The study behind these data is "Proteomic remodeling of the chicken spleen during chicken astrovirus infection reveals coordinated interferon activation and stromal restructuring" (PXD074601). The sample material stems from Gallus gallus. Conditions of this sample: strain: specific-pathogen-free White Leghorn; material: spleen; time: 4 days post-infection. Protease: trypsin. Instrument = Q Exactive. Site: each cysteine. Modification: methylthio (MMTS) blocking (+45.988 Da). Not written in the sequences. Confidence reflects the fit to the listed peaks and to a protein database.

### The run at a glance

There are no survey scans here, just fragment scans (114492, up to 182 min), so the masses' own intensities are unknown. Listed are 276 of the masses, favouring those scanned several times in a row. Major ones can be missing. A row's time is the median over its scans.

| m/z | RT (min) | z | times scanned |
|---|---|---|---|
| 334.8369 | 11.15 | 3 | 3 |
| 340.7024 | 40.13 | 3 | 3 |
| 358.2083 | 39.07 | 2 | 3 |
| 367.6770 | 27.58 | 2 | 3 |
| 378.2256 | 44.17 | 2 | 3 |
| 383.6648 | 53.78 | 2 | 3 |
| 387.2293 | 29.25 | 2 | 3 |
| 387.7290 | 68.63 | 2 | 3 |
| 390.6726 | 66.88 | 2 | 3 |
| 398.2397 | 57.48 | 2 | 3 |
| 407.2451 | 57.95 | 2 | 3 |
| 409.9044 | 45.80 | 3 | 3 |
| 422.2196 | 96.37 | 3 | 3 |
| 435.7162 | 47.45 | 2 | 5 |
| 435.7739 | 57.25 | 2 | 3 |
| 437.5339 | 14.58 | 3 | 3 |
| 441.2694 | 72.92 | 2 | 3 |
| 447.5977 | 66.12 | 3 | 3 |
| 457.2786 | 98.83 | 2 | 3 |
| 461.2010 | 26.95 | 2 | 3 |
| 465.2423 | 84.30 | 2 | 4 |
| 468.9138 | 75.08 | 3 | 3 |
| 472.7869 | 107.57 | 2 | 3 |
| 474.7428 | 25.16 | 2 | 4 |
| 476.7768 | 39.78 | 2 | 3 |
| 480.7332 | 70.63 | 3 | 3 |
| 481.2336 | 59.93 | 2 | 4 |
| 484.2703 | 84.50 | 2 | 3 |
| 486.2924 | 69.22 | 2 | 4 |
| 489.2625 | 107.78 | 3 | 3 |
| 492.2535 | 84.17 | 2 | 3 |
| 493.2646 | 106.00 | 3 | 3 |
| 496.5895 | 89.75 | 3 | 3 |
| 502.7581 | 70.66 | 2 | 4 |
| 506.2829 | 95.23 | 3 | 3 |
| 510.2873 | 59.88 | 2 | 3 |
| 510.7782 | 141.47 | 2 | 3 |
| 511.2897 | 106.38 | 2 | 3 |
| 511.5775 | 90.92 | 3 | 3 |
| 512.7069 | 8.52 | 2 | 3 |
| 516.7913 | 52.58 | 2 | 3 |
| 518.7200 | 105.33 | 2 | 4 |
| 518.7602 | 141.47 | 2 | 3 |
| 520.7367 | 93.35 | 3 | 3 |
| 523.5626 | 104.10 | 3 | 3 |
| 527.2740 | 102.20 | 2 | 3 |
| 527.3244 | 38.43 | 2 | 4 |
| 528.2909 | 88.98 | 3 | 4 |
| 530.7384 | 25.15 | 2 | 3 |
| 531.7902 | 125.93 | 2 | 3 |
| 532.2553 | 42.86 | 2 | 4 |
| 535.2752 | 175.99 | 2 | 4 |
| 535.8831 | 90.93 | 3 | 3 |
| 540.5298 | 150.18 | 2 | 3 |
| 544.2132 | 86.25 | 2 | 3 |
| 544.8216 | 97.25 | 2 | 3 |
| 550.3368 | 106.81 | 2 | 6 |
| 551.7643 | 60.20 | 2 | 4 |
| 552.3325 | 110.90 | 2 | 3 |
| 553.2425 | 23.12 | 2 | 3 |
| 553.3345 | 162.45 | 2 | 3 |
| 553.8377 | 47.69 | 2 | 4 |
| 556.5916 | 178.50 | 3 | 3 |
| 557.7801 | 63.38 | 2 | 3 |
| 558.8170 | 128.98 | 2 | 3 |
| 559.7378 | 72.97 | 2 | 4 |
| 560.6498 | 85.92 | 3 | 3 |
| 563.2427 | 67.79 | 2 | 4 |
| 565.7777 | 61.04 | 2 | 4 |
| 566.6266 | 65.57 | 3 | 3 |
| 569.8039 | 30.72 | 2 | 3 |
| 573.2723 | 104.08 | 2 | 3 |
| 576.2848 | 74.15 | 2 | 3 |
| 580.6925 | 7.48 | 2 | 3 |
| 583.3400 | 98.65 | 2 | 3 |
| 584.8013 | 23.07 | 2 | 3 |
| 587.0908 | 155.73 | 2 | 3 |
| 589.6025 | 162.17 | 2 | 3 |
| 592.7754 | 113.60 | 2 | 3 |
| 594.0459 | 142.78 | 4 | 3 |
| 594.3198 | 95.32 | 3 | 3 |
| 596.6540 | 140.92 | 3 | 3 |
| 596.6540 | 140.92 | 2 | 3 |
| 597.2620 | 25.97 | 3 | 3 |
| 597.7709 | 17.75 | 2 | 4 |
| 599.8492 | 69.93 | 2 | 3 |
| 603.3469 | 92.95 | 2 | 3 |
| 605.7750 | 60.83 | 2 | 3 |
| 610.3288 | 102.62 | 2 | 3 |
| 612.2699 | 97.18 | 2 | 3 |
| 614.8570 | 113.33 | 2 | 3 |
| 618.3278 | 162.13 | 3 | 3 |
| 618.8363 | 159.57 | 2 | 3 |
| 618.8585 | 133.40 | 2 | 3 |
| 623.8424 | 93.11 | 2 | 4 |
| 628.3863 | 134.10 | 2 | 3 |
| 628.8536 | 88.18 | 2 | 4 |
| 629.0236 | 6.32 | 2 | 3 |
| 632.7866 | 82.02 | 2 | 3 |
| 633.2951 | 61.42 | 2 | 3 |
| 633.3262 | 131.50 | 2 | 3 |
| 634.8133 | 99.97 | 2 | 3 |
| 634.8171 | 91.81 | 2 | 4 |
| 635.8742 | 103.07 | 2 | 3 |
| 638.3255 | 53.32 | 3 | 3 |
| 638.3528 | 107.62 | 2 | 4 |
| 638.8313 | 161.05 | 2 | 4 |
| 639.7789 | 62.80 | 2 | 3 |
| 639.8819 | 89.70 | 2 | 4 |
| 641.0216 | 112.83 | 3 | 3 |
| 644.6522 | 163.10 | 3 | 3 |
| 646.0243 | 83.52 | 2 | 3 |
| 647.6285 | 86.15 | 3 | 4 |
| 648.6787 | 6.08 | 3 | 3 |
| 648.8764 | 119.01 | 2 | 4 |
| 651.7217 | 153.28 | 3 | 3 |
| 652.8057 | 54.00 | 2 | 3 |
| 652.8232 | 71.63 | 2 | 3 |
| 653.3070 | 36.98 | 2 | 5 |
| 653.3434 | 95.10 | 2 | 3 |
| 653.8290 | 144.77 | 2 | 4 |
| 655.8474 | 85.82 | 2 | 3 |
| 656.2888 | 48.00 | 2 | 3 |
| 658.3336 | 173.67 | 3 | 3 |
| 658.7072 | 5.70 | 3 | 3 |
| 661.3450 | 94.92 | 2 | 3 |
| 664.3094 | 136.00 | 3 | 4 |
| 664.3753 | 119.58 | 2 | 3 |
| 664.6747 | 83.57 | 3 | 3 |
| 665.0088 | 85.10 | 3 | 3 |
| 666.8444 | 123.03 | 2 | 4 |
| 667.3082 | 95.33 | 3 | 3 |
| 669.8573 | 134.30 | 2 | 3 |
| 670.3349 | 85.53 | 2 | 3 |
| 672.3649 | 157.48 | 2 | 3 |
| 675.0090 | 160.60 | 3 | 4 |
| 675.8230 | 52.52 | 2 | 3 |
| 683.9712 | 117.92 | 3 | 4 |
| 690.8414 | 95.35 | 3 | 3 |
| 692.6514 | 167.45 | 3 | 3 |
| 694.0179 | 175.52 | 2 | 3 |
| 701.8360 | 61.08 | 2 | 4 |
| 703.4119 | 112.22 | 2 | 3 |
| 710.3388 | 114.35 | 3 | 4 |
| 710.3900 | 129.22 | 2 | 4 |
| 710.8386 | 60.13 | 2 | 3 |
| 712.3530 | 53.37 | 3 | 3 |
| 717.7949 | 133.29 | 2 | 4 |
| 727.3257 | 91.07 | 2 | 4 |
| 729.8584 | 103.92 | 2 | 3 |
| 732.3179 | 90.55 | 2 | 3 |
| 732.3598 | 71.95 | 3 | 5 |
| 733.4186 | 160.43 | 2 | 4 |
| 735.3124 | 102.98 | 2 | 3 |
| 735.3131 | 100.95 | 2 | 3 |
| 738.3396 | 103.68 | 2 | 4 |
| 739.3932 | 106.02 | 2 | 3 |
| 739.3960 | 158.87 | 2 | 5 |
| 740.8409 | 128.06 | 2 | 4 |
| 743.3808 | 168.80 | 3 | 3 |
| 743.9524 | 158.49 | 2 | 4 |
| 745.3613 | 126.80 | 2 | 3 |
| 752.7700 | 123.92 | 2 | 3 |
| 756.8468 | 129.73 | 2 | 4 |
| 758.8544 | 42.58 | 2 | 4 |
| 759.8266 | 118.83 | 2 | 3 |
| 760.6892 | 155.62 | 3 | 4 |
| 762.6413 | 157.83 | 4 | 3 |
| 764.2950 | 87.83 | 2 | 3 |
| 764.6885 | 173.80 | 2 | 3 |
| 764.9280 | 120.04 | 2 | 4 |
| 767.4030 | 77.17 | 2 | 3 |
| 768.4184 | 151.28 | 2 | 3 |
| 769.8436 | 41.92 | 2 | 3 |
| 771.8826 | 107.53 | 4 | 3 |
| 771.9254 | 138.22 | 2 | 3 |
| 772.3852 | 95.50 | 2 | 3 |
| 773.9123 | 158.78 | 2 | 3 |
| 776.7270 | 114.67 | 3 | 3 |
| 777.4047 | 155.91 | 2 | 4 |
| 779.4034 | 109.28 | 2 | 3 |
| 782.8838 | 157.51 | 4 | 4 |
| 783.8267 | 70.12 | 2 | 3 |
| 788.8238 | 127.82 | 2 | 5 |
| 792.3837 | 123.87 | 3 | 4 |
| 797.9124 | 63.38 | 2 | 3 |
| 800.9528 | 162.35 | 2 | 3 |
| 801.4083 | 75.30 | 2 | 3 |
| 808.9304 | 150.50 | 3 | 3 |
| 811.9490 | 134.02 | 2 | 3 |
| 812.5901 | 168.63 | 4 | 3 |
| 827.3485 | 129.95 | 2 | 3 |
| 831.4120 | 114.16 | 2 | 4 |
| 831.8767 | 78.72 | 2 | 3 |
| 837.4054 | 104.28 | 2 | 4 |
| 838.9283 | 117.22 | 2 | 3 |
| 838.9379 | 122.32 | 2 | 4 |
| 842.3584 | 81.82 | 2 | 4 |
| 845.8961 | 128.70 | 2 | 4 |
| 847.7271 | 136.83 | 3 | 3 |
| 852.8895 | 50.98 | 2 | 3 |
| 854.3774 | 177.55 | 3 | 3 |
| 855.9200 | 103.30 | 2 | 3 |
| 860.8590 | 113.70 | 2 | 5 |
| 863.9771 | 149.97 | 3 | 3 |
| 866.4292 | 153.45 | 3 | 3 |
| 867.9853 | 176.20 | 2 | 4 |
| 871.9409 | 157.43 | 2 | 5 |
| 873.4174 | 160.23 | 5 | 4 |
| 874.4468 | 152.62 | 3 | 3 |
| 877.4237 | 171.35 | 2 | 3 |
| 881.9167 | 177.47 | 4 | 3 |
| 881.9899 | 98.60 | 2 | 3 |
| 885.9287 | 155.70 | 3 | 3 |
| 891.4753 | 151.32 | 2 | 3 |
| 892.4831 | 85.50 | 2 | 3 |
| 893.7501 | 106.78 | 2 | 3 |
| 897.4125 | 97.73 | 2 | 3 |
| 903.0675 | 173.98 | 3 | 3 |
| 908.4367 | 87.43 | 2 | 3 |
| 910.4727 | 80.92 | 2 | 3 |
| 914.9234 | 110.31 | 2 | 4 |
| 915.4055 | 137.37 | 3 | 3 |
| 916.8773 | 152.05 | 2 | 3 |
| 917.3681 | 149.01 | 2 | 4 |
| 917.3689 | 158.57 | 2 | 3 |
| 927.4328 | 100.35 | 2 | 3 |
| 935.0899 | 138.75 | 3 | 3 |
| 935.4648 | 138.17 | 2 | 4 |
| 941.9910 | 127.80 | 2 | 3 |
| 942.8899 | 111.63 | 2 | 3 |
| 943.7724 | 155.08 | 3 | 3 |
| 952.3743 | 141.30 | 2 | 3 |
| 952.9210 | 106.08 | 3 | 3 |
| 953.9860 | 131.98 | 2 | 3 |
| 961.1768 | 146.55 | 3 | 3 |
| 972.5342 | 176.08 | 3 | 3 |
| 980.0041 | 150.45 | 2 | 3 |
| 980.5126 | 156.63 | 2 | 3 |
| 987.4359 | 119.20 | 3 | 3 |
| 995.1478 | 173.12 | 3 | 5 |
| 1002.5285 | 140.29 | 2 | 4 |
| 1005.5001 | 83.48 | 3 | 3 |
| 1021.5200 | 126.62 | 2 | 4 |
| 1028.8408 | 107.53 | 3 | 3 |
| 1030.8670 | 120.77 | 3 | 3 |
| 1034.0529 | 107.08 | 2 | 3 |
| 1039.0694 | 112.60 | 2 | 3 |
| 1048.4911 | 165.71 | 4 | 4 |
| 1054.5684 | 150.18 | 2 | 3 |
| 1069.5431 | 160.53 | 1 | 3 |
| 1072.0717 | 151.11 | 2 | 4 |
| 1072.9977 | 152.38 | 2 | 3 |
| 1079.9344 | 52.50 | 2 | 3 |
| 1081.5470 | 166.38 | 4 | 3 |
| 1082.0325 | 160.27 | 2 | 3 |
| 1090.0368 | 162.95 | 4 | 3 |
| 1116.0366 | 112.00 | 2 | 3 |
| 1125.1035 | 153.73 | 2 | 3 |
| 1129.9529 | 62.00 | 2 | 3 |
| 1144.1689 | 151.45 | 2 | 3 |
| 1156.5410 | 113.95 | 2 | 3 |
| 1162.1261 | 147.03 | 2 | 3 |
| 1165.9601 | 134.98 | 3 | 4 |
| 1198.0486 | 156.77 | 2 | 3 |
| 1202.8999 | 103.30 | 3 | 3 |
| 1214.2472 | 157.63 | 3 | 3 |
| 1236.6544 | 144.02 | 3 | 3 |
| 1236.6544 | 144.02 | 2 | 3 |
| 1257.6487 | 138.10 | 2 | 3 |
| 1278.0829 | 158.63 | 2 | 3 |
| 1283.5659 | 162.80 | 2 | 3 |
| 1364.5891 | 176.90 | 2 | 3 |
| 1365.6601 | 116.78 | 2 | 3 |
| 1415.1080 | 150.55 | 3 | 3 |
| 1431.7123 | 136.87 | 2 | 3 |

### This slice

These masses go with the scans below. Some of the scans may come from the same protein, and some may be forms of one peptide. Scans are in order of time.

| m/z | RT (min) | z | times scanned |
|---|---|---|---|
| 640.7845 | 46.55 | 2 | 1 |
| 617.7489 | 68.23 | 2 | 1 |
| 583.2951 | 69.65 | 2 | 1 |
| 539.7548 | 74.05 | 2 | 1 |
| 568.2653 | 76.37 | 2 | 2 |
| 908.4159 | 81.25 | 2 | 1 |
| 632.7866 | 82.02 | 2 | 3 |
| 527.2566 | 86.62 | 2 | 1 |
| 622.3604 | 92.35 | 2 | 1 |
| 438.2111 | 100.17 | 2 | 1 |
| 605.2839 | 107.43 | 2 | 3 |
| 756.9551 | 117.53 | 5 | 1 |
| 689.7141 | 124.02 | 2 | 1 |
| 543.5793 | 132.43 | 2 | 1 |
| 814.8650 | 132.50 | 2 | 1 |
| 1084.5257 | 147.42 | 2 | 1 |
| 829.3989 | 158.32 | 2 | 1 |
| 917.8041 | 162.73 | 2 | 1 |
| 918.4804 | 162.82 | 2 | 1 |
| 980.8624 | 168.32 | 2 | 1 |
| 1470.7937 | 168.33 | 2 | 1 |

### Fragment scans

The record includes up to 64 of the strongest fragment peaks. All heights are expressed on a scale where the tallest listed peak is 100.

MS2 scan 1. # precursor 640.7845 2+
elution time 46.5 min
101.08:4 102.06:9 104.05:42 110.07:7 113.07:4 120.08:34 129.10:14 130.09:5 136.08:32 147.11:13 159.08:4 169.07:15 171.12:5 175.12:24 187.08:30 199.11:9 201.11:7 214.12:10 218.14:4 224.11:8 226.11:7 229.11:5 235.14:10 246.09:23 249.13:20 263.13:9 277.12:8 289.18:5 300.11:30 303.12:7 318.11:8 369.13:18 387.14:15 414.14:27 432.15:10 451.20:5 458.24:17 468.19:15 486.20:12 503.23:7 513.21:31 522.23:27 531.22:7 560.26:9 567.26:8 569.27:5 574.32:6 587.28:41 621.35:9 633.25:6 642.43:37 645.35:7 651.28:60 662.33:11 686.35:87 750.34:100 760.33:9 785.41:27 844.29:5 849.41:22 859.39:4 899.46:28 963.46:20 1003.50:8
Best hit: EGMNVVEAM[Oxidation]ER (confidence 0.99)
Protein: Peptidyl-prolyl cis-trans isomerase (D0EKR3)
Assigned peaks: 102.06 a1 | 104.05 imm(M) | 159.08 a2 | 175.12 y1 | 318.11 b3 | 414.14 b4-H2O | 432.15 b4 | 451.20 y3 | 458.24 y4-CH4SO | 503.23 a5 | 513.21 b5-H2O | 522.23 y4 | 531.22 b5 | 567.26 y10-H2O²⁺ | 587.28 y5-CH4SO | 651.28 y5 | 686.35 y6-CH4SO | 750.34 y6 | 785.41 y7-CH4SO | 849.41 y7 | 899.46 y8-CH4SO | 963.46 y8

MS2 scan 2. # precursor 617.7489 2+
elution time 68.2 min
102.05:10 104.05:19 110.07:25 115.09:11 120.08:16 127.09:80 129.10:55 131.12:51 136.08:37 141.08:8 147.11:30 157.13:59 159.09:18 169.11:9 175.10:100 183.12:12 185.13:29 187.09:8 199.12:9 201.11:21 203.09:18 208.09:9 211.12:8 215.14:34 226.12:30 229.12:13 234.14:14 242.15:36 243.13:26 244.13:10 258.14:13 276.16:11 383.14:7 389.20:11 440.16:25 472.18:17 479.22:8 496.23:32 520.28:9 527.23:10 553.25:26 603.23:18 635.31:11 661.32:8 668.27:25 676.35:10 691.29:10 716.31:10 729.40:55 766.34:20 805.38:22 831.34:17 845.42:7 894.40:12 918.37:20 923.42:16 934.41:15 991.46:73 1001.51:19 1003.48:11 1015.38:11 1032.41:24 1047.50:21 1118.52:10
Best hit: AMNSYDLGCSK (confidence 0.99)
Protein: Complement C4A (Chido/Rodgers blood group) (C4A, A0A8V0XH43)
Assigned peaks: 104.05 imm(M) | 136.08 imm(Y) | 147.11 y1 | 203.09 b2 | 234.14 y2 | 383.14 y3 | 440.16 y4 | 553.25 y5 | 668.27 y6 | 831.34 y7 | 918.37 y8 | 1015.38 y9-NH3 | 1032.41 y9

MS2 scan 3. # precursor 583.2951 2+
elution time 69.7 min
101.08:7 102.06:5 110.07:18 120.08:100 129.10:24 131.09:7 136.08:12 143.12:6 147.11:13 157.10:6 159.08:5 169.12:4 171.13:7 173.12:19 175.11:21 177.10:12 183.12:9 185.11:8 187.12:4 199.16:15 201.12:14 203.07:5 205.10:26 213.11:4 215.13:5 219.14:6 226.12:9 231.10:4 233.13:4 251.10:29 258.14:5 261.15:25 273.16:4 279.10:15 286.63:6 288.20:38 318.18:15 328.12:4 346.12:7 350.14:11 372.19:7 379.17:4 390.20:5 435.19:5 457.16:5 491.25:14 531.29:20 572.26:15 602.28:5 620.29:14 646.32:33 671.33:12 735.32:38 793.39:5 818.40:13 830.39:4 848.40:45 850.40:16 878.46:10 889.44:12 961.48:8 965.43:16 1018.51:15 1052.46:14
Best hit: FGIIDETENK (confidence 0.90)
Protein: Complement C4A (Chido/Rodgers blood group) (C4A, A0A8V0XH43)
Assigned peaks: 102.06 imm(E) | 120.08 imm(F) | 129.10 y1-H2O | 147.11 y1 | 177.10 a2 | 205.10 b2 | 318.18 b3 | 328.12 int. DET-H2O | 346.12 int. DET | 372.19 y3-H2O | 390.20 y3 | 491.25 y4 | 602.28 y5-H2O | 620.29 y5 | 735.32 y6 | 830.39 y7-H2O | 848.40 y7 | 961.48 y8 | 1018.51 y9

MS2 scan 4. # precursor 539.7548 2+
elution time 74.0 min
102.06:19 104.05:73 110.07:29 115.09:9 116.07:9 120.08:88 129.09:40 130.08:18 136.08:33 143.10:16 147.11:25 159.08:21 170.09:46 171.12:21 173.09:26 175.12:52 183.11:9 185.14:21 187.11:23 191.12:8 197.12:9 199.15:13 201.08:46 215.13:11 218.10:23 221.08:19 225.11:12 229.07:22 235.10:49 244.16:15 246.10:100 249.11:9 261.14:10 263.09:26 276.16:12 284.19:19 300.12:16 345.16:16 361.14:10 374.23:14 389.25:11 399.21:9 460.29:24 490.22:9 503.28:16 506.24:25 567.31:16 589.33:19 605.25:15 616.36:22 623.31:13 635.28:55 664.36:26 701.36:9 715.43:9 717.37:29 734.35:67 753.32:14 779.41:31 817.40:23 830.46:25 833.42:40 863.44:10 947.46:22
Best hit: MNVVEAMER (confidence 0.99)
Protein: Peptidyl-prolyl cis-trans isomerase (D0EKR3)
Assigned peaks: 102.06 imm(E) | 104.05 imm(M) | 175.12 y1 | 218.10 a2 | 345.16 b3 | 506.24 y4 | 635.28 y5 | 734.35 y6 | 833.42 y7 | 947.46 y8

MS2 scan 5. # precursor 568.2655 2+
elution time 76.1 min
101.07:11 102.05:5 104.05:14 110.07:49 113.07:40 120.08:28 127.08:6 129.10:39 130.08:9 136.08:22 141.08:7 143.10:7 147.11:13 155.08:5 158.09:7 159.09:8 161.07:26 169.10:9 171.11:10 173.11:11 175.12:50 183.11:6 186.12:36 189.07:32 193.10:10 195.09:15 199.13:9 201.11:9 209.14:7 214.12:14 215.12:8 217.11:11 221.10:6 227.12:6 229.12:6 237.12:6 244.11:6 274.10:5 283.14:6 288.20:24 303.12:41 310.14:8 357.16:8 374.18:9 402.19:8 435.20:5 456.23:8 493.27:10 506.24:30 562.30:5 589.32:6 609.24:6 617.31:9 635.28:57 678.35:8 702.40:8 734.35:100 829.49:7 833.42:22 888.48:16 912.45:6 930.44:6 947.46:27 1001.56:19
Against scan 4, the neutral mass is about 57.02 Da heavier. Recurring here: that scan's y1, y4, y5, y6, y7 and y8.
Best hit: GMNVVEAMER (confidence 0.99)
Protein: Peptidyl-prolyl cis-trans isomerase (D0EKR3)
Assigned peaks: 104.05 imm(M) | 158.09 y1-NH3 | 161.07 a2 | 175.12 y1 | 189.07 b2 | 229.12 int. VE | 435.20 y3 | 506.24 y4 | 635.28 y5 | 734.35 y6 | 833.42 y7 | 930.44 y8-NH3 | 947.46 y8

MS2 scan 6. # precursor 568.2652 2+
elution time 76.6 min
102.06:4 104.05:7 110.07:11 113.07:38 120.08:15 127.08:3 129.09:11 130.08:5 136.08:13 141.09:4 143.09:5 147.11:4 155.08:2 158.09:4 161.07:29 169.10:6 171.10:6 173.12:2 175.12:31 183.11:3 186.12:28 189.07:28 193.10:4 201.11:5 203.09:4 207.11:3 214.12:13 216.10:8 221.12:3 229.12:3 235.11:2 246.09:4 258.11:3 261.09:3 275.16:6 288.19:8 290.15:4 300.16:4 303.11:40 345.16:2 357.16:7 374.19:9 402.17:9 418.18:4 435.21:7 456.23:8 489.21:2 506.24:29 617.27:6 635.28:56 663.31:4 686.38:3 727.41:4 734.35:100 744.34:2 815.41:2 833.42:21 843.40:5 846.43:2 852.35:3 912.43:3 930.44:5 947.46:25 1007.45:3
Same precursor as scan 5. Shared peaks include scan 5's b2, y1, y4, y5, y6, y7 and y8.
Best hit: GMNVVEAMER (confidence 0.99)
Protein: Peptidyl-prolyl cis-trans isomerase (D0EKR3)
Assigned peaks: 102.06 imm(E) | 104.05 imm(M) | 158.09 y1-NH3 | 161.07 a2 | 175.12 y1 | 189.07 b2 | 203.09 int. AM | 229.12 int. VE | 246.09 int. MN | 261.09 int. ME | 303.11 b3 | 345.16 int. MNV | 374.19 a4 | 402.17 b4 | 418.18 y3-NH3 | 489.21 y4-NH3 | 506.24 y4 | 617.27 y5-H2O | 635.28 y5 | 734.35 y6 | 815.41 y7-H2O | 833.42 y7 | 930.44 y8-NH3 | 947.46 y8

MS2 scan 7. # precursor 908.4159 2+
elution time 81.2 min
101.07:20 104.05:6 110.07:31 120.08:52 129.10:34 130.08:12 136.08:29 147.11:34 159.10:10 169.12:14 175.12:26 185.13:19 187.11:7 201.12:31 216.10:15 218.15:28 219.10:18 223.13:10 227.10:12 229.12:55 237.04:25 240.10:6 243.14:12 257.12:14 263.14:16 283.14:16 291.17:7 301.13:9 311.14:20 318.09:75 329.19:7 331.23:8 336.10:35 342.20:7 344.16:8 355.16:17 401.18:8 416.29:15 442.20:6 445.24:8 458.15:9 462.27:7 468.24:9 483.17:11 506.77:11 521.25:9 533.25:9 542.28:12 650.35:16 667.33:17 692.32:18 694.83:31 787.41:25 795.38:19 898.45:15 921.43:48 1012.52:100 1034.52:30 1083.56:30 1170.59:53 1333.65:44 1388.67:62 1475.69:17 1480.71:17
Best hit: CSVFYSAPQHSTMLAK (confidence 0.99)
Protein: Complement C4A (Chido/Rodgers blood group) (C4A, A0A8V0XH43)
Assigned peaks: 104.05 imm(M) | 110.07 imm(H) | 120.08 imm(F) | 129.10 y1-H2O | 136.08 imm(Y) | 147.11 y1 | 187.11 int. SV | 201.12 y2-NH3 | 218.15 y2 | 237.04 b2 | 283.14 int. FY-CO | 311.14 int. FY | 318.09 b3-H2O | 331.23 y3 | 336.10 b3 | 462.27 y4 | 483.17 b4 | 506.77 y9²⁺ | 542.28 y10²⁺ | 650.35 y6 | 667.33 y12²⁺ | 787.41 y7 | 898.45 y8-NH3 | 1012.52 y9 | 1083.56 y10 | 1170.59 y11 | 1333.65 y12 | 1480.71 y13

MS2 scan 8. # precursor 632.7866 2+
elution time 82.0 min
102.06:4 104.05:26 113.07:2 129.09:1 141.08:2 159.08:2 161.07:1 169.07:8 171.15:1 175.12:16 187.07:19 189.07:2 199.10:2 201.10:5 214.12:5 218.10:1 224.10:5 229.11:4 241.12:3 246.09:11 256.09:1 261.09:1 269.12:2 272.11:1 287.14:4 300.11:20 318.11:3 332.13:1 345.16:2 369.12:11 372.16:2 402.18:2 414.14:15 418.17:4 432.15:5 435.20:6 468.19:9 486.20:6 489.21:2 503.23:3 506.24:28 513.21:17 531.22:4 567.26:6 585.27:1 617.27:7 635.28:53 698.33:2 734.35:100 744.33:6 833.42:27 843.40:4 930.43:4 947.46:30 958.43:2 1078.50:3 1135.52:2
Relative to scan 1, the neutral mass is about 16.00 Da lighter. The peaks in common include that scan's b3, b4, b5 and y1. Moved by the same mass: scan 1's y3 to 435.20, y4 to 506.24, y5 to 635.28, y6 to 734.35, y7 to 833.42.
Best hit: EGMNVVEAMER (confidence 0.99)
Protein: Peptidyl-prolyl cis-trans isomerase (D0EKR3)
Assigned peaks: 102.06 a1 | 104.05 imm(M) | 159.08 a2 | 161.07 int. GM-CO | 175.12 y1 | 189.07 int. GM | 214.12 int. NV | 218.10 int. MN-CO | 246.09 int. MN | 261.09 int. ME | 287.14 y2-NH3 | 318.11 b3 | 332.13 int. EAM | 345.16 int. MNV | 402.18 int. GMNV | 414.14 b4-H2O | 418.17 y3-NH3 | 432.15 b4 | 435.20 y3 | 489.21 y4-NH3 | 503.23 a5 | 506.24 y4 | 513.21 b5-H2O | 531.22 b5 | 617.27 y5-H2O | 635.28 y5 | 734.35 y6 | 833.42 y7 | 930.43 y8-NH3 | 947.46 y8 | 1078.50 y9 | 1135.52 y10

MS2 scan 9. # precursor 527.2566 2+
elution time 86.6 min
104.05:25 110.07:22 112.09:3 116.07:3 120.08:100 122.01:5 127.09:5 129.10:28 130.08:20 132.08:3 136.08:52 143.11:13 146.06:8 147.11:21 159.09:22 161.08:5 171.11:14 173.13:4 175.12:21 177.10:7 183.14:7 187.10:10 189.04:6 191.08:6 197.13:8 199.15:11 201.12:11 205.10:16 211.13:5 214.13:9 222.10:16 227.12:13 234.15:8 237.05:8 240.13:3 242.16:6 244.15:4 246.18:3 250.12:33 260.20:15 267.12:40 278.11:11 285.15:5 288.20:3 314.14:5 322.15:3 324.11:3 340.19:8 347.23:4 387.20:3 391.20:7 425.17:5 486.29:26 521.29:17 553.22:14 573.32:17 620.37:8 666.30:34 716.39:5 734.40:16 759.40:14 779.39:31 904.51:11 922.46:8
Best hit: MYWSPELK (confidence 0.99)
Protein: Complement C4A (Chido/Rodgers blood group) (C4A, A0A8V0XH43)
Assigned peaks: 104.05 imm(M) | 136.08 imm(Y) | 147.11 y1 | 159.09 imm(W) | 260.20 y2 | 267.12 a2 | 314.14 int. SPE | 340.19 int. PEL | 486.29 y4 | 573.32 y5 | 759.40 y6 | 922.46 y7
Another precursor seems to contribute: FGLNVSSLSK/2 at m/z 526.29, with 205.10 b2 | 347.23 y3 | 521.29 y5 | 620.37 y6 | 734.40 y7 | 904.51 y9

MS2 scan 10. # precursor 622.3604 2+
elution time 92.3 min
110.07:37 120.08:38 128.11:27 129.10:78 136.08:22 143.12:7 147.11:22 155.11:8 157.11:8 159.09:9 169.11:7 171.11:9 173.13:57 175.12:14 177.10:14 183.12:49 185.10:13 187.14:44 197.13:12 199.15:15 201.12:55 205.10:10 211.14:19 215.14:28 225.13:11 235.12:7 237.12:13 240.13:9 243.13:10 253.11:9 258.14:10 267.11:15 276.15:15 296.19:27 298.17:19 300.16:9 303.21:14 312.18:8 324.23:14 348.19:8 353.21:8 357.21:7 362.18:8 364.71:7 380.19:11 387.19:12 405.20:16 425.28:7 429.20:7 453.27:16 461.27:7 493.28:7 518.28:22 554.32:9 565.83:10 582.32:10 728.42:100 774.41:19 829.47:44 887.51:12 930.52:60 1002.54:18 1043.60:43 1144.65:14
Best hit: VTLTTPLLEEK (confidence 0.99)
Protein: Complement C4A (Chido/Rodgers blood group) (C4A, A0A8V0XH43)
Assigned peaks: 129.10 y1-H2O | 147.11 y1 | 173.13 a2 | 201.12 b2 | 258.14 y2-H2O | 276.15 y2 | 296.19 b3-H2O | 300.16 int. TTP | 324.23 int. PLL | 364.71 y6²⁺ | 387.19 y3-H2O | 405.20 y3 | 425.28 int. TPLL | 453.27 int. PLLE | 518.28 y4 | 582.32 int. PLLEE | 728.42 y6 | 829.47 y7 | 930.52 y8 | 1043.60 y9 | 1144.65 y10

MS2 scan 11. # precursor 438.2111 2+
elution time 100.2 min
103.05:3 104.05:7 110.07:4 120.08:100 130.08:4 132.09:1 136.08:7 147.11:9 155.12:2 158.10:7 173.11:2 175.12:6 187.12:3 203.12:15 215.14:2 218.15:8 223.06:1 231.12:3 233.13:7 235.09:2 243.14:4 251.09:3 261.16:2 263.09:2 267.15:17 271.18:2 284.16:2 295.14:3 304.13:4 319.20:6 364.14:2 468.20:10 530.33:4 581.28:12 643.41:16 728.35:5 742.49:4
Best hit: FFICTAK (confidence 0.99)
Protein: Peptidyl-prolyl cis-trans isomerase (D0EKR3)
Assigned peaks: 120.08 imm(F) | 147.11 y1 | 218.15 y2 | 235.09 int. IC-CO | 261.16 int. FI | 263.09 int. IC | 267.15 a2 | 295.14 b2 | 319.20 y3 | 364.14 int. ICT | 468.20 y4 | 581.28 y5 | 728.35 y6

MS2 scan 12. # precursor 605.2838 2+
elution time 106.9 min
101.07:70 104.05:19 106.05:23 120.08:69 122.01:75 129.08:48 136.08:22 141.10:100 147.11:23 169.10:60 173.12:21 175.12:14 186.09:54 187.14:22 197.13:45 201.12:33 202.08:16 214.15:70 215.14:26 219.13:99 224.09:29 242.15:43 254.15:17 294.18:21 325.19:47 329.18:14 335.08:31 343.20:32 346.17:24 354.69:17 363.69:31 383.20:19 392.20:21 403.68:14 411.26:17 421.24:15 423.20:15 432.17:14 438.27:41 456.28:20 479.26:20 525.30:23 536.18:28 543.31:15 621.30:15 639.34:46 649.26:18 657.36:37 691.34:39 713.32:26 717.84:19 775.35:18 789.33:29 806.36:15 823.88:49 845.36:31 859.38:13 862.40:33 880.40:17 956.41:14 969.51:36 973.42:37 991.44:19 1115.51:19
Best hit: QITISNCGQLS (confidence 0.99)
Protein: Peptidyl-prolyl cis-trans isomerase (D0EKR3)
Assigned peaks: 101.07 a1 | 106.05 y1 | 201.12 y2-H2O | 214.15 a2 | 219.13 y2 | 242.15 b2 | 325.19 b3-H2O | 329.18 y3-H2O | 335.08 int. CGQ | 343.20 b3 | 438.27 b4-H2O | 456.28 b4 | 525.30 b5-H2O | 536.18 y5-NH3 | 543.31 b5 | 639.34 b6-H2O | 657.36 b6 | 789.33 b7-NH3 | 806.36 b7 | 845.36 b8-H2O | 973.42 b9-H2O | 991.44 b9

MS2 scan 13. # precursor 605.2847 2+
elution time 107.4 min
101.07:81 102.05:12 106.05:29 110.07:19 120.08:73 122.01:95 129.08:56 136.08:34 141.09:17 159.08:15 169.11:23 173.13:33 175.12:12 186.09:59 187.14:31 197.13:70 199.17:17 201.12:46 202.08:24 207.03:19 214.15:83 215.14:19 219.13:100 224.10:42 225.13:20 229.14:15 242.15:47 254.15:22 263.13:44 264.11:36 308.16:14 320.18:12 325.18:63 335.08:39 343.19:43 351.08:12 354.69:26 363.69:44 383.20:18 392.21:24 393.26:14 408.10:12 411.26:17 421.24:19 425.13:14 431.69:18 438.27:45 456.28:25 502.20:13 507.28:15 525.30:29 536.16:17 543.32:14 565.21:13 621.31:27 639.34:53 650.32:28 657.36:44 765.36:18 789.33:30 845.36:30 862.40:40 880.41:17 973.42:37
The same precursor as scan 12. Recurring here: that scan's b2, b3, b4, b5, b6, y1 and y2.
Best hit: QITISNCGQLS (confidence 0.99)
Protein: Peptidyl-prolyl cis-trans isomerase (D0EKR3)
Assigned peaks: 101.07 a1 | 106.05 y1 | 201.12 y2-H2O | 214.15 a2 | 219.13 y2 | 225.13 b2-NH3 | 242.15 b2 | 325.18 b3-H2O | 335.08 int. CGQ | 343.19 b3 | 351.08 int. SNC | 438.27 b4-H2O | 456.28 b4 | 525.30 b5-H2O | 543.32 b5 | 639.34 b6-H2O | 657.36 b6 | 789.33 b7-NH3 | 845.36 b8-H2O | 973.42 b9-H2O

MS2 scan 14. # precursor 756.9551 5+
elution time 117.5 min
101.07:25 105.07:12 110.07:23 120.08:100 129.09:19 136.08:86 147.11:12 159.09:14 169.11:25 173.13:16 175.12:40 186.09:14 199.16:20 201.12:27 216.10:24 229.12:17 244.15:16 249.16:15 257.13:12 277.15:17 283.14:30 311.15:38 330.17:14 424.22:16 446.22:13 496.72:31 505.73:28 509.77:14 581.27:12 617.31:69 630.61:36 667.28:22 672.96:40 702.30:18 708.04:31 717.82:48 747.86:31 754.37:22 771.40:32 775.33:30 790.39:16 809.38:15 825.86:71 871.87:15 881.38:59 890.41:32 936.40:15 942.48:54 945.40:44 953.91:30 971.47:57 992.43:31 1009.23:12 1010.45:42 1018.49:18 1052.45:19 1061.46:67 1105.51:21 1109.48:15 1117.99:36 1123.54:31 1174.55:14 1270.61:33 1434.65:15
Best hit: VEDSHIQNSIFYLLSQQQTDGSFHDHHPVMDR (confidence 0.99)
Protein: Complement C4A (Chido/Rodgers blood group) (C4A, A0A8V0XH43)
Assigned peaks: 101.07 imm(Q) | 110.07 imm(H) | 120.08 imm(F) | 136.08 imm(Y) | 175.12 y1 | 201.12 a2 | 216.10 int. SQ | 229.12 b2 | 257.13 int. QQ | 424.22 int. IFY | 446.22 y7²⁺ | 496.72 b9-H2O²⁺ | 505.73 b9²⁺ | 617.31 y5 | 717.82 y12²⁺ | 754.37 y6 | 775.33 y13²⁺ | 809.38 b7 | 825.86 y14²⁺ | 881.38 y15-NH3²⁺ | 945.40 y16-NH3²⁺ | 953.91 y16²⁺ | 992.43 b9-H2O | 1010.45 b9 | 1052.45 y18-H2O²⁺ | 1061.46 y18²⁺ | 1105.51 b10-H2O | 1109.48 y19-NH3²⁺ | 1117.99 y19²⁺ | 1123.54 b10 | 1174.55 y20²⁺ | 1270.61 b11 | 1434.65 y12

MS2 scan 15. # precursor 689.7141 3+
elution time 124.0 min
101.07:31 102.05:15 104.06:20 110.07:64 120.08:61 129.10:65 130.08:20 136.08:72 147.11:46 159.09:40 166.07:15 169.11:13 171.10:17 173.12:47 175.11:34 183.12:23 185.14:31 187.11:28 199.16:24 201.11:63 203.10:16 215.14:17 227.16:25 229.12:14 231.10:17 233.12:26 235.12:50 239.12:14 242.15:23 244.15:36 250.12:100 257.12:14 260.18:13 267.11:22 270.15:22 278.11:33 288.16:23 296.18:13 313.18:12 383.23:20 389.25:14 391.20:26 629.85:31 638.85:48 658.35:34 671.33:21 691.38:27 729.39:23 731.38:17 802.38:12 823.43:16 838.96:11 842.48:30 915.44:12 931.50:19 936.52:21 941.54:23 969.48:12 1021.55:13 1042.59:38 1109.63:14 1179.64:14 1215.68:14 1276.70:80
Best hit: NYLSISIPHTVLAPGDTLR (confidence 0.99)
Protein: Complement C4A (Chido/Rodgers blood group) (C4A, A0A8V0XH43)
Assigned peaks: 110.07 imm(H) | 136.08 imm(Y) | 250.12 a2 | 278.11 b2 | 389.25 y3 | 391.20 b3 | 629.85 y12-H2O²⁺ | 638.85 y12²⁺ | 658.35 y6 | 729.39 y7 | 838.96 y16²⁺ | 842.48 y8 | 941.54 y9 | 1042.59 y10 | 1179.64 y11 | 1276.70 y12

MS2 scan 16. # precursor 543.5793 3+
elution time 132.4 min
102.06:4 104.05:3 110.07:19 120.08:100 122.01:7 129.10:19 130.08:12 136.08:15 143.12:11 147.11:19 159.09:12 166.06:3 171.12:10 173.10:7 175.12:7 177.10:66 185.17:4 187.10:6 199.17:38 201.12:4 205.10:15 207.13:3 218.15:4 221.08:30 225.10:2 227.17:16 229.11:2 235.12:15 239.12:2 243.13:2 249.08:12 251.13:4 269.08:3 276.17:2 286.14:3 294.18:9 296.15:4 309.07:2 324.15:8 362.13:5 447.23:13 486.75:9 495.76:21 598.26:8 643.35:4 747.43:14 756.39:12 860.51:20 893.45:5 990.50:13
Best hit: GFCVADPHTFDVFK (confidence 0.90)
Protein: Complement C4A (Chido/Rodgers blood group) (C4A, A0A8V0XH43)
Assigned peaks: 110.07 imm(H) | 120.08 imm(F) | 129.10 y1-H2O | 147.11 y1 | 177.10 a2 | 205.10 b2 | 235.12 int. PH | 239.12 int. HT | 276.17 y2-H2O | 286.14 int. VAD | 294.18 y2 | 447.23 y7²⁺ | 486.75 y8-H2O²⁺ | 495.76 y8²⁺ | 598.26 int. PHTFD | 756.39 y6 | 893.45 y7 | 990.50 y8

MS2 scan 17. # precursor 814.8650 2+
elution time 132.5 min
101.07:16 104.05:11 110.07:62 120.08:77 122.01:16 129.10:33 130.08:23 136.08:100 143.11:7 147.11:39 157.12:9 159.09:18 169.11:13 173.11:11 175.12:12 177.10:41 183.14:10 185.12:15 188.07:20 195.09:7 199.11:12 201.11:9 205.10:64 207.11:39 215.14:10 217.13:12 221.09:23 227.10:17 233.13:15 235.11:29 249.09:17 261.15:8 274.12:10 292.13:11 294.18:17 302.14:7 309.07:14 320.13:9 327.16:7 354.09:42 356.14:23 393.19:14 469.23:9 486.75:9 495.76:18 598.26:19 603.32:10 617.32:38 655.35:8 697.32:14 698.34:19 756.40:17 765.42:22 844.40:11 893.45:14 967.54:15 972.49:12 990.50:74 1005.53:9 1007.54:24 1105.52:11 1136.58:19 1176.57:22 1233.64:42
The same neutral mass as scan 16, at another charge and at about the same time. Recurring here: scan 16's b2, y1, y2, y7, y8 and y8²⁺.
Best hit: GFCVADPHTFDVFK (confidence 0.99)
Protein: Complement C4A (Chido/Rodgers blood group) (C4A, A0A8V0XH43)
Assigned peaks: 110.07 imm(H) | 120.08 imm(F) | 129.10 y1-H2O | 147.11 y1 | 177.10 a2 | 205.10 b2 | 294.18 y2 | 354.09 b3 | 486.75 y8-H2O²⁺ | 495.76 y8²⁺ | 598.26 int. PHTFD | 655.35 y5 | 893.45 y7 | 972.49 y8-H2O | 990.50 y8 | 1105.52 y9 | 1176.57 y10

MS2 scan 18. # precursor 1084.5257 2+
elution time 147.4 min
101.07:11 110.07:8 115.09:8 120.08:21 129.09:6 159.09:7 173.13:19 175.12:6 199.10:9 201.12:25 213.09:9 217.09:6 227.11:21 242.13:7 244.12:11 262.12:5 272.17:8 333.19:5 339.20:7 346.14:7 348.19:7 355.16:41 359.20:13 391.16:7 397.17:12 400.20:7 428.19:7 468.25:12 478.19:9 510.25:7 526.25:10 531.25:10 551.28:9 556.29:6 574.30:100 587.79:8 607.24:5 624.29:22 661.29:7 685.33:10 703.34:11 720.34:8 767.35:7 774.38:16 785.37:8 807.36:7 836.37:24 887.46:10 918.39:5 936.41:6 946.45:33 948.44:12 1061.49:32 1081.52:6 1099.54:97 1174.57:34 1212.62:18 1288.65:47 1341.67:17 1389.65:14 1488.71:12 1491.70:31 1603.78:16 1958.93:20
Best hit: TVFSENFEIPDIAEPGSWK via the M+2 peak (confidence 0.98)
Protein: Complement C4A (Chido/Rodgers blood group) (C4A, A0A8V0XH43)
Assigned peaks: 120.08 imm(F) | 159.09 imm(W) | 173.13 a2 | 201.12 b2 | 227.11 int. EP | 262.12 int. NF | 333.19 y2 | 348.19 b3 | 355.16 int. AEPG | 428.19 int. PGSW | 478.19 int. FSEN | 526.25 int. PDIAE | 556.29 y5-H2O | 574.30 y5 | 661.29 b6-NH3 | 685.33 y6-H2O | 703.34 y6 | 774.38 y7 | 887.46 y8 | 936.41 b8-H2O | 1081.52 y10-H2O | 1099.54 y10 | 1212.62 y11 | 1341.67 y12

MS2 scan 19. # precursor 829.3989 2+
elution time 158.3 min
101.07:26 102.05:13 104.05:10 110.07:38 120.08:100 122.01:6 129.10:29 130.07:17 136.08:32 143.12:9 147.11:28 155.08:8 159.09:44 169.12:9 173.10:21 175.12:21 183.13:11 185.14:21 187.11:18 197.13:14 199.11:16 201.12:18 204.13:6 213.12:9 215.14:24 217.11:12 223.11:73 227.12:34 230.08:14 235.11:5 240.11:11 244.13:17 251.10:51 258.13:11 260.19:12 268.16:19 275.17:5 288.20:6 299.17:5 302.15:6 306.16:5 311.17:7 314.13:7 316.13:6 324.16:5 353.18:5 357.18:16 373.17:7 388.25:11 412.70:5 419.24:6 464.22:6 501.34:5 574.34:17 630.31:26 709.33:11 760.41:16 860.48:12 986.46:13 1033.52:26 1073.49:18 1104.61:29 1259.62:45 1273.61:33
Best hit: SYFPESWWWQLK via the M+1 peak (confidence 0.99)
Protein: Complement C4A (Chido/Rodgers blood group) (C4A, A0A8V0XH43)
Assigned peaks: 101.07 imm(Q) | 120.08 imm(F) | 129.10 y1-H2O | 136.08 imm(Y) | 147.11 y1 | 159.09 imm(W) | 223.11 a2 | 251.10 b2 | 260.19 y2 | 314.13 int. PES | 373.17 int. WW | 388.25 y3 | 574.34 y4 | 630.31 y9²⁺ | 760.41 y5 | 1033.52 y7 | 1259.62 y9

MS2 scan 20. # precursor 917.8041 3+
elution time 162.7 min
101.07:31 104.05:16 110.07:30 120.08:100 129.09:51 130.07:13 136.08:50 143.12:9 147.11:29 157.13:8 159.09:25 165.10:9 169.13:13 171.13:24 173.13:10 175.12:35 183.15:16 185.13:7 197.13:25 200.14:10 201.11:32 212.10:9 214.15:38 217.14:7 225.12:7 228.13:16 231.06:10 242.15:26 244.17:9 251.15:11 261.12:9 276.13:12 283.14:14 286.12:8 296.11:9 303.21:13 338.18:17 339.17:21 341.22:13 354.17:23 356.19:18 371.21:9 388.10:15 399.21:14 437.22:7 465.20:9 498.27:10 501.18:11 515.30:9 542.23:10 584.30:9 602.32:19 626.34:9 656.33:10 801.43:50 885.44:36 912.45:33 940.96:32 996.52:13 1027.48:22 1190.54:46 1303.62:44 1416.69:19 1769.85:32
Best hit: QINPMGLVQPANAILYDFYSPDRK via the M+1 peak (confidence 0.90)
Protein: Complement C4A (Chido/Rodgers blood group) (C4A, A0A8V0XH43)
Assigned peaks: 101.07 a1 | 104.05 imm(M) | 120.08 imm(F) | 136.08 imm(Y) | 200.14 int. IN-CO | 201.11 y3-NH3²⁺ | 228.13 int. IN | 242.15 b2 | 283.14 int. PAN | 286.12 int. PMG | 303.21 y2 | 338.18 b3-H2O | 339.17 b3-NH3 | 356.19 b3 | 399.21 int. PMGL | 498.27 y4-NH3 | 515.30 y4 | 584.30 y5-H2O | 602.32 y5 | 885.44 y15²⁺ | 912.45 y7 | 940.96 y16-NH3²⁺ | 1027.48 y8 | 1190.54 y9 | 1303.62 y10 | 1769.85 y15

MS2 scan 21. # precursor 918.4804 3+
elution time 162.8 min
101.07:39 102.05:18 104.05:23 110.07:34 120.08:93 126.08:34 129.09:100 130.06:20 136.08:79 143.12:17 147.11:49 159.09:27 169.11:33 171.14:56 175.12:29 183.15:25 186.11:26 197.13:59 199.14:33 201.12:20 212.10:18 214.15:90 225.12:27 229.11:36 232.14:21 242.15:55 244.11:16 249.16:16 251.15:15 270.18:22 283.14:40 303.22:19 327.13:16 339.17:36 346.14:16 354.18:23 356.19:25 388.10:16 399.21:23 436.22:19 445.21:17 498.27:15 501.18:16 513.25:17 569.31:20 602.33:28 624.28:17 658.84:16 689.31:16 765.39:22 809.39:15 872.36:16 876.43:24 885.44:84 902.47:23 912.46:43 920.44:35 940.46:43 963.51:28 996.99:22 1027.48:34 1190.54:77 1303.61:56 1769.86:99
Best hit: QINPMGLVQPANAILYDFYSPDRK via the M+3 peak (confidence 0.90)
Protein: Complement C4A (Chido/Rodgers blood group) (C4A, A0A8V0XH43)
Assigned peaks: 101.07 a1 | 104.05 imm(M) | 136.08 imm(Y) | 147.11 y1 | 212.10 int. NP | 214.15 a2 | 225.12 b2-NH3 | 242.15 b2 | 270.18 int. GLV | 283.14 int. PAN | 303.22 y2 | 339.17 b3-NH3 | 356.19 b3 | 436.22 b4-NH3 | 498.27 y4-NH3 | 602.33 y5 | 624.28 b6-NH3 | 765.39 y6 | 876.43 y15-H2O²⁺ | 885.44 y15²⁺ | 912.46 y7 | 940.46 y16-H2O²⁺ | 963.51 b9-H2O | 1027.48 y8 | 1190.54 y9 | 1303.61 y10 | 1769.86 y15

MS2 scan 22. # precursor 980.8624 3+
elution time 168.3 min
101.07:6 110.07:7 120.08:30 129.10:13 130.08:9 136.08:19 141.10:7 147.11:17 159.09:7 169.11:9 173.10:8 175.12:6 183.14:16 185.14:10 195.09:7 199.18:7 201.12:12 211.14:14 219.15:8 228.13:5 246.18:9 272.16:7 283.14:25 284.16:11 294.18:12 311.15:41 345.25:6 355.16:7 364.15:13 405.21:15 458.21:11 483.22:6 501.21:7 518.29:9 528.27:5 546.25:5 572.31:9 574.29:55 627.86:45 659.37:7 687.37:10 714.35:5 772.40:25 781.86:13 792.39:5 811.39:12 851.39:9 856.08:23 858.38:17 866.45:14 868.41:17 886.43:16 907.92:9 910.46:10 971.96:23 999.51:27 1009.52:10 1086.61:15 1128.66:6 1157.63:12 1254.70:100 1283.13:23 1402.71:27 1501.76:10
Best hit: TALSNNDGLIPLTFDIPADAQSLQVVVK via the M+1 peak (confidence 0.90)
Protein: Complement C4A (Chido/Rodgers blood group) (C4A, A0A8V0XH43)
Assigned peaks: 101.07 imm(Q) | 120.08 imm(F) | 129.10 y1-H2O | 147.11 y1 | 246.18 y2 | 272.16 int. ALS | 345.25 y3 | 355.16 int. PADA | 364.15 int. TFD | 483.22 int. PADAQ | 574.29 int. PLTFD | 627.86 y12²⁺ | 687.37 int. PLTFDI | 868.41 b9-H2O | 886.43 b9 | 999.51 b10 | 1086.61 y10 | 1254.70 y12

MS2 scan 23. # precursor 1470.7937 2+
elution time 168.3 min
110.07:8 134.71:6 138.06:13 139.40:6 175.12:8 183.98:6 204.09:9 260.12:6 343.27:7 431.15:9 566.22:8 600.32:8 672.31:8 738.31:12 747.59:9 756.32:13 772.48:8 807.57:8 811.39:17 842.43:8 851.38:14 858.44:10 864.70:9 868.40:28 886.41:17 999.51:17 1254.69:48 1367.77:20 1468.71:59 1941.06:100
Best hit: TALSNNDGLIPLTFDIPADAQSLQVVVK via the M+1 peak (confidence 0.60)
Protein: Complement C4A (Chido/Rodgers blood group) (C4A, A0A8V0XH43), if the peptide is right
Assigned peaks: 431.15 int. SNND | 756.32 b8-NH3 | 772.48 y7 | 868.40 b9-H2O | 886.41 b9 | 999.51 b10 | 1254.69 y12 | 1367.77 y13 | 1941.06 y18

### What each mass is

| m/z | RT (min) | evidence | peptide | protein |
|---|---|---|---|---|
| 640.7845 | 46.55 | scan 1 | EGMNVVEAM[Oxidation]ER | Peptidyl-prolyl cis-trans isomerase (D0EKR3) |
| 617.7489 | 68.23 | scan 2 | AMNSYDLGCSK | C4A |
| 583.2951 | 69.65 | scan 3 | FGIIDETENK | C4A |
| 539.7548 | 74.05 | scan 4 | MNVVEAMER | Peptidyl-prolyl cis-trans isomerase (D0EKR3) |
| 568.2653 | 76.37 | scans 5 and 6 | GMNVVEAMER | Peptidyl-prolyl cis-trans isomerase (D0EKR3) |
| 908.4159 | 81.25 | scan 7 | CSVFYSAPQHSTMLAK | C4A |
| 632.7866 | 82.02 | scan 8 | EGMNVVEAMER | Peptidyl-prolyl cis-trans isomerase (D0EKR3) |
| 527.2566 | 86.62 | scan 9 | MYWSPELK | C4A |
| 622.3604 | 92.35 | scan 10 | VTLTTPLLEEK | C4A |
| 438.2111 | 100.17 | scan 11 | FFICTAK | Peptidyl-prolyl cis-trans isomerase (D0EKR3) |
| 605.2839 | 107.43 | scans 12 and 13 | QITISNCGQLS | Peptidyl-prolyl cis-trans isomerase (D0EKR3) |
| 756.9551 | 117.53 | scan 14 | VEDSHIQNSIFYLLSQQQTDGSFHDHHPVMDR | C4A |
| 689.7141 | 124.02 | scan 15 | NYLSISIPHTVLAPGDTLR | C4A |
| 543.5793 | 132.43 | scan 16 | GFCVADPHTFDVFK | C4A |
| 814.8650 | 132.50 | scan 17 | GFCVADPHTFDVFK | C4A |
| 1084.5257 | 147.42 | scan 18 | TVFSENFEIPDIAEPGSWK via the M+2 peak | C4A |
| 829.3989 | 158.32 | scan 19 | SYFPESWWWQLK via the M+1 peak | C4A |
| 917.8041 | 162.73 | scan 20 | QINPMGLVQPANAILYDFYSPDRK via the M+1 peak | C4A |
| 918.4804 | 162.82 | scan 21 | QINPMGLVQPANAILYDFYSPDRK via the M+3 peak | C4A |
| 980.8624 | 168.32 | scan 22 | TALSNNDGLIPLTFDIPADAQSLQVVVK via the M+1 peak | C4A |
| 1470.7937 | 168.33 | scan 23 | TALSNNDGLIPLTFDIPADAQSLQVVVK via the M+1 peak (uncertain) | C4A, if the peptide is right |

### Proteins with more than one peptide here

- Scans 1, 4, 5, 6, 8, 11, 12 and 13: 5 peptides of Peptidyl-prolyl cis-trans isomerase (D0EKR3). These scans cover residues 112-118, 134-144 and 155-165 of its 165 residues.
- Scans 2, 3, 7, 9, 10, 14, 15, 16, 17, 18, 19, 20, 21 and 22: 12 peptides of Complement C4A (Chido/Rodgers blood group) (C4A, A0A8V0XH43). These scans cover residues 187-205, 272-281, 300-310, 403-430, 456-474, 612-622, 761-772, 805-818, 1078-1109, 1334-1341 and 1488-1527 of its 1687 residues. Scan 23 may belong here too.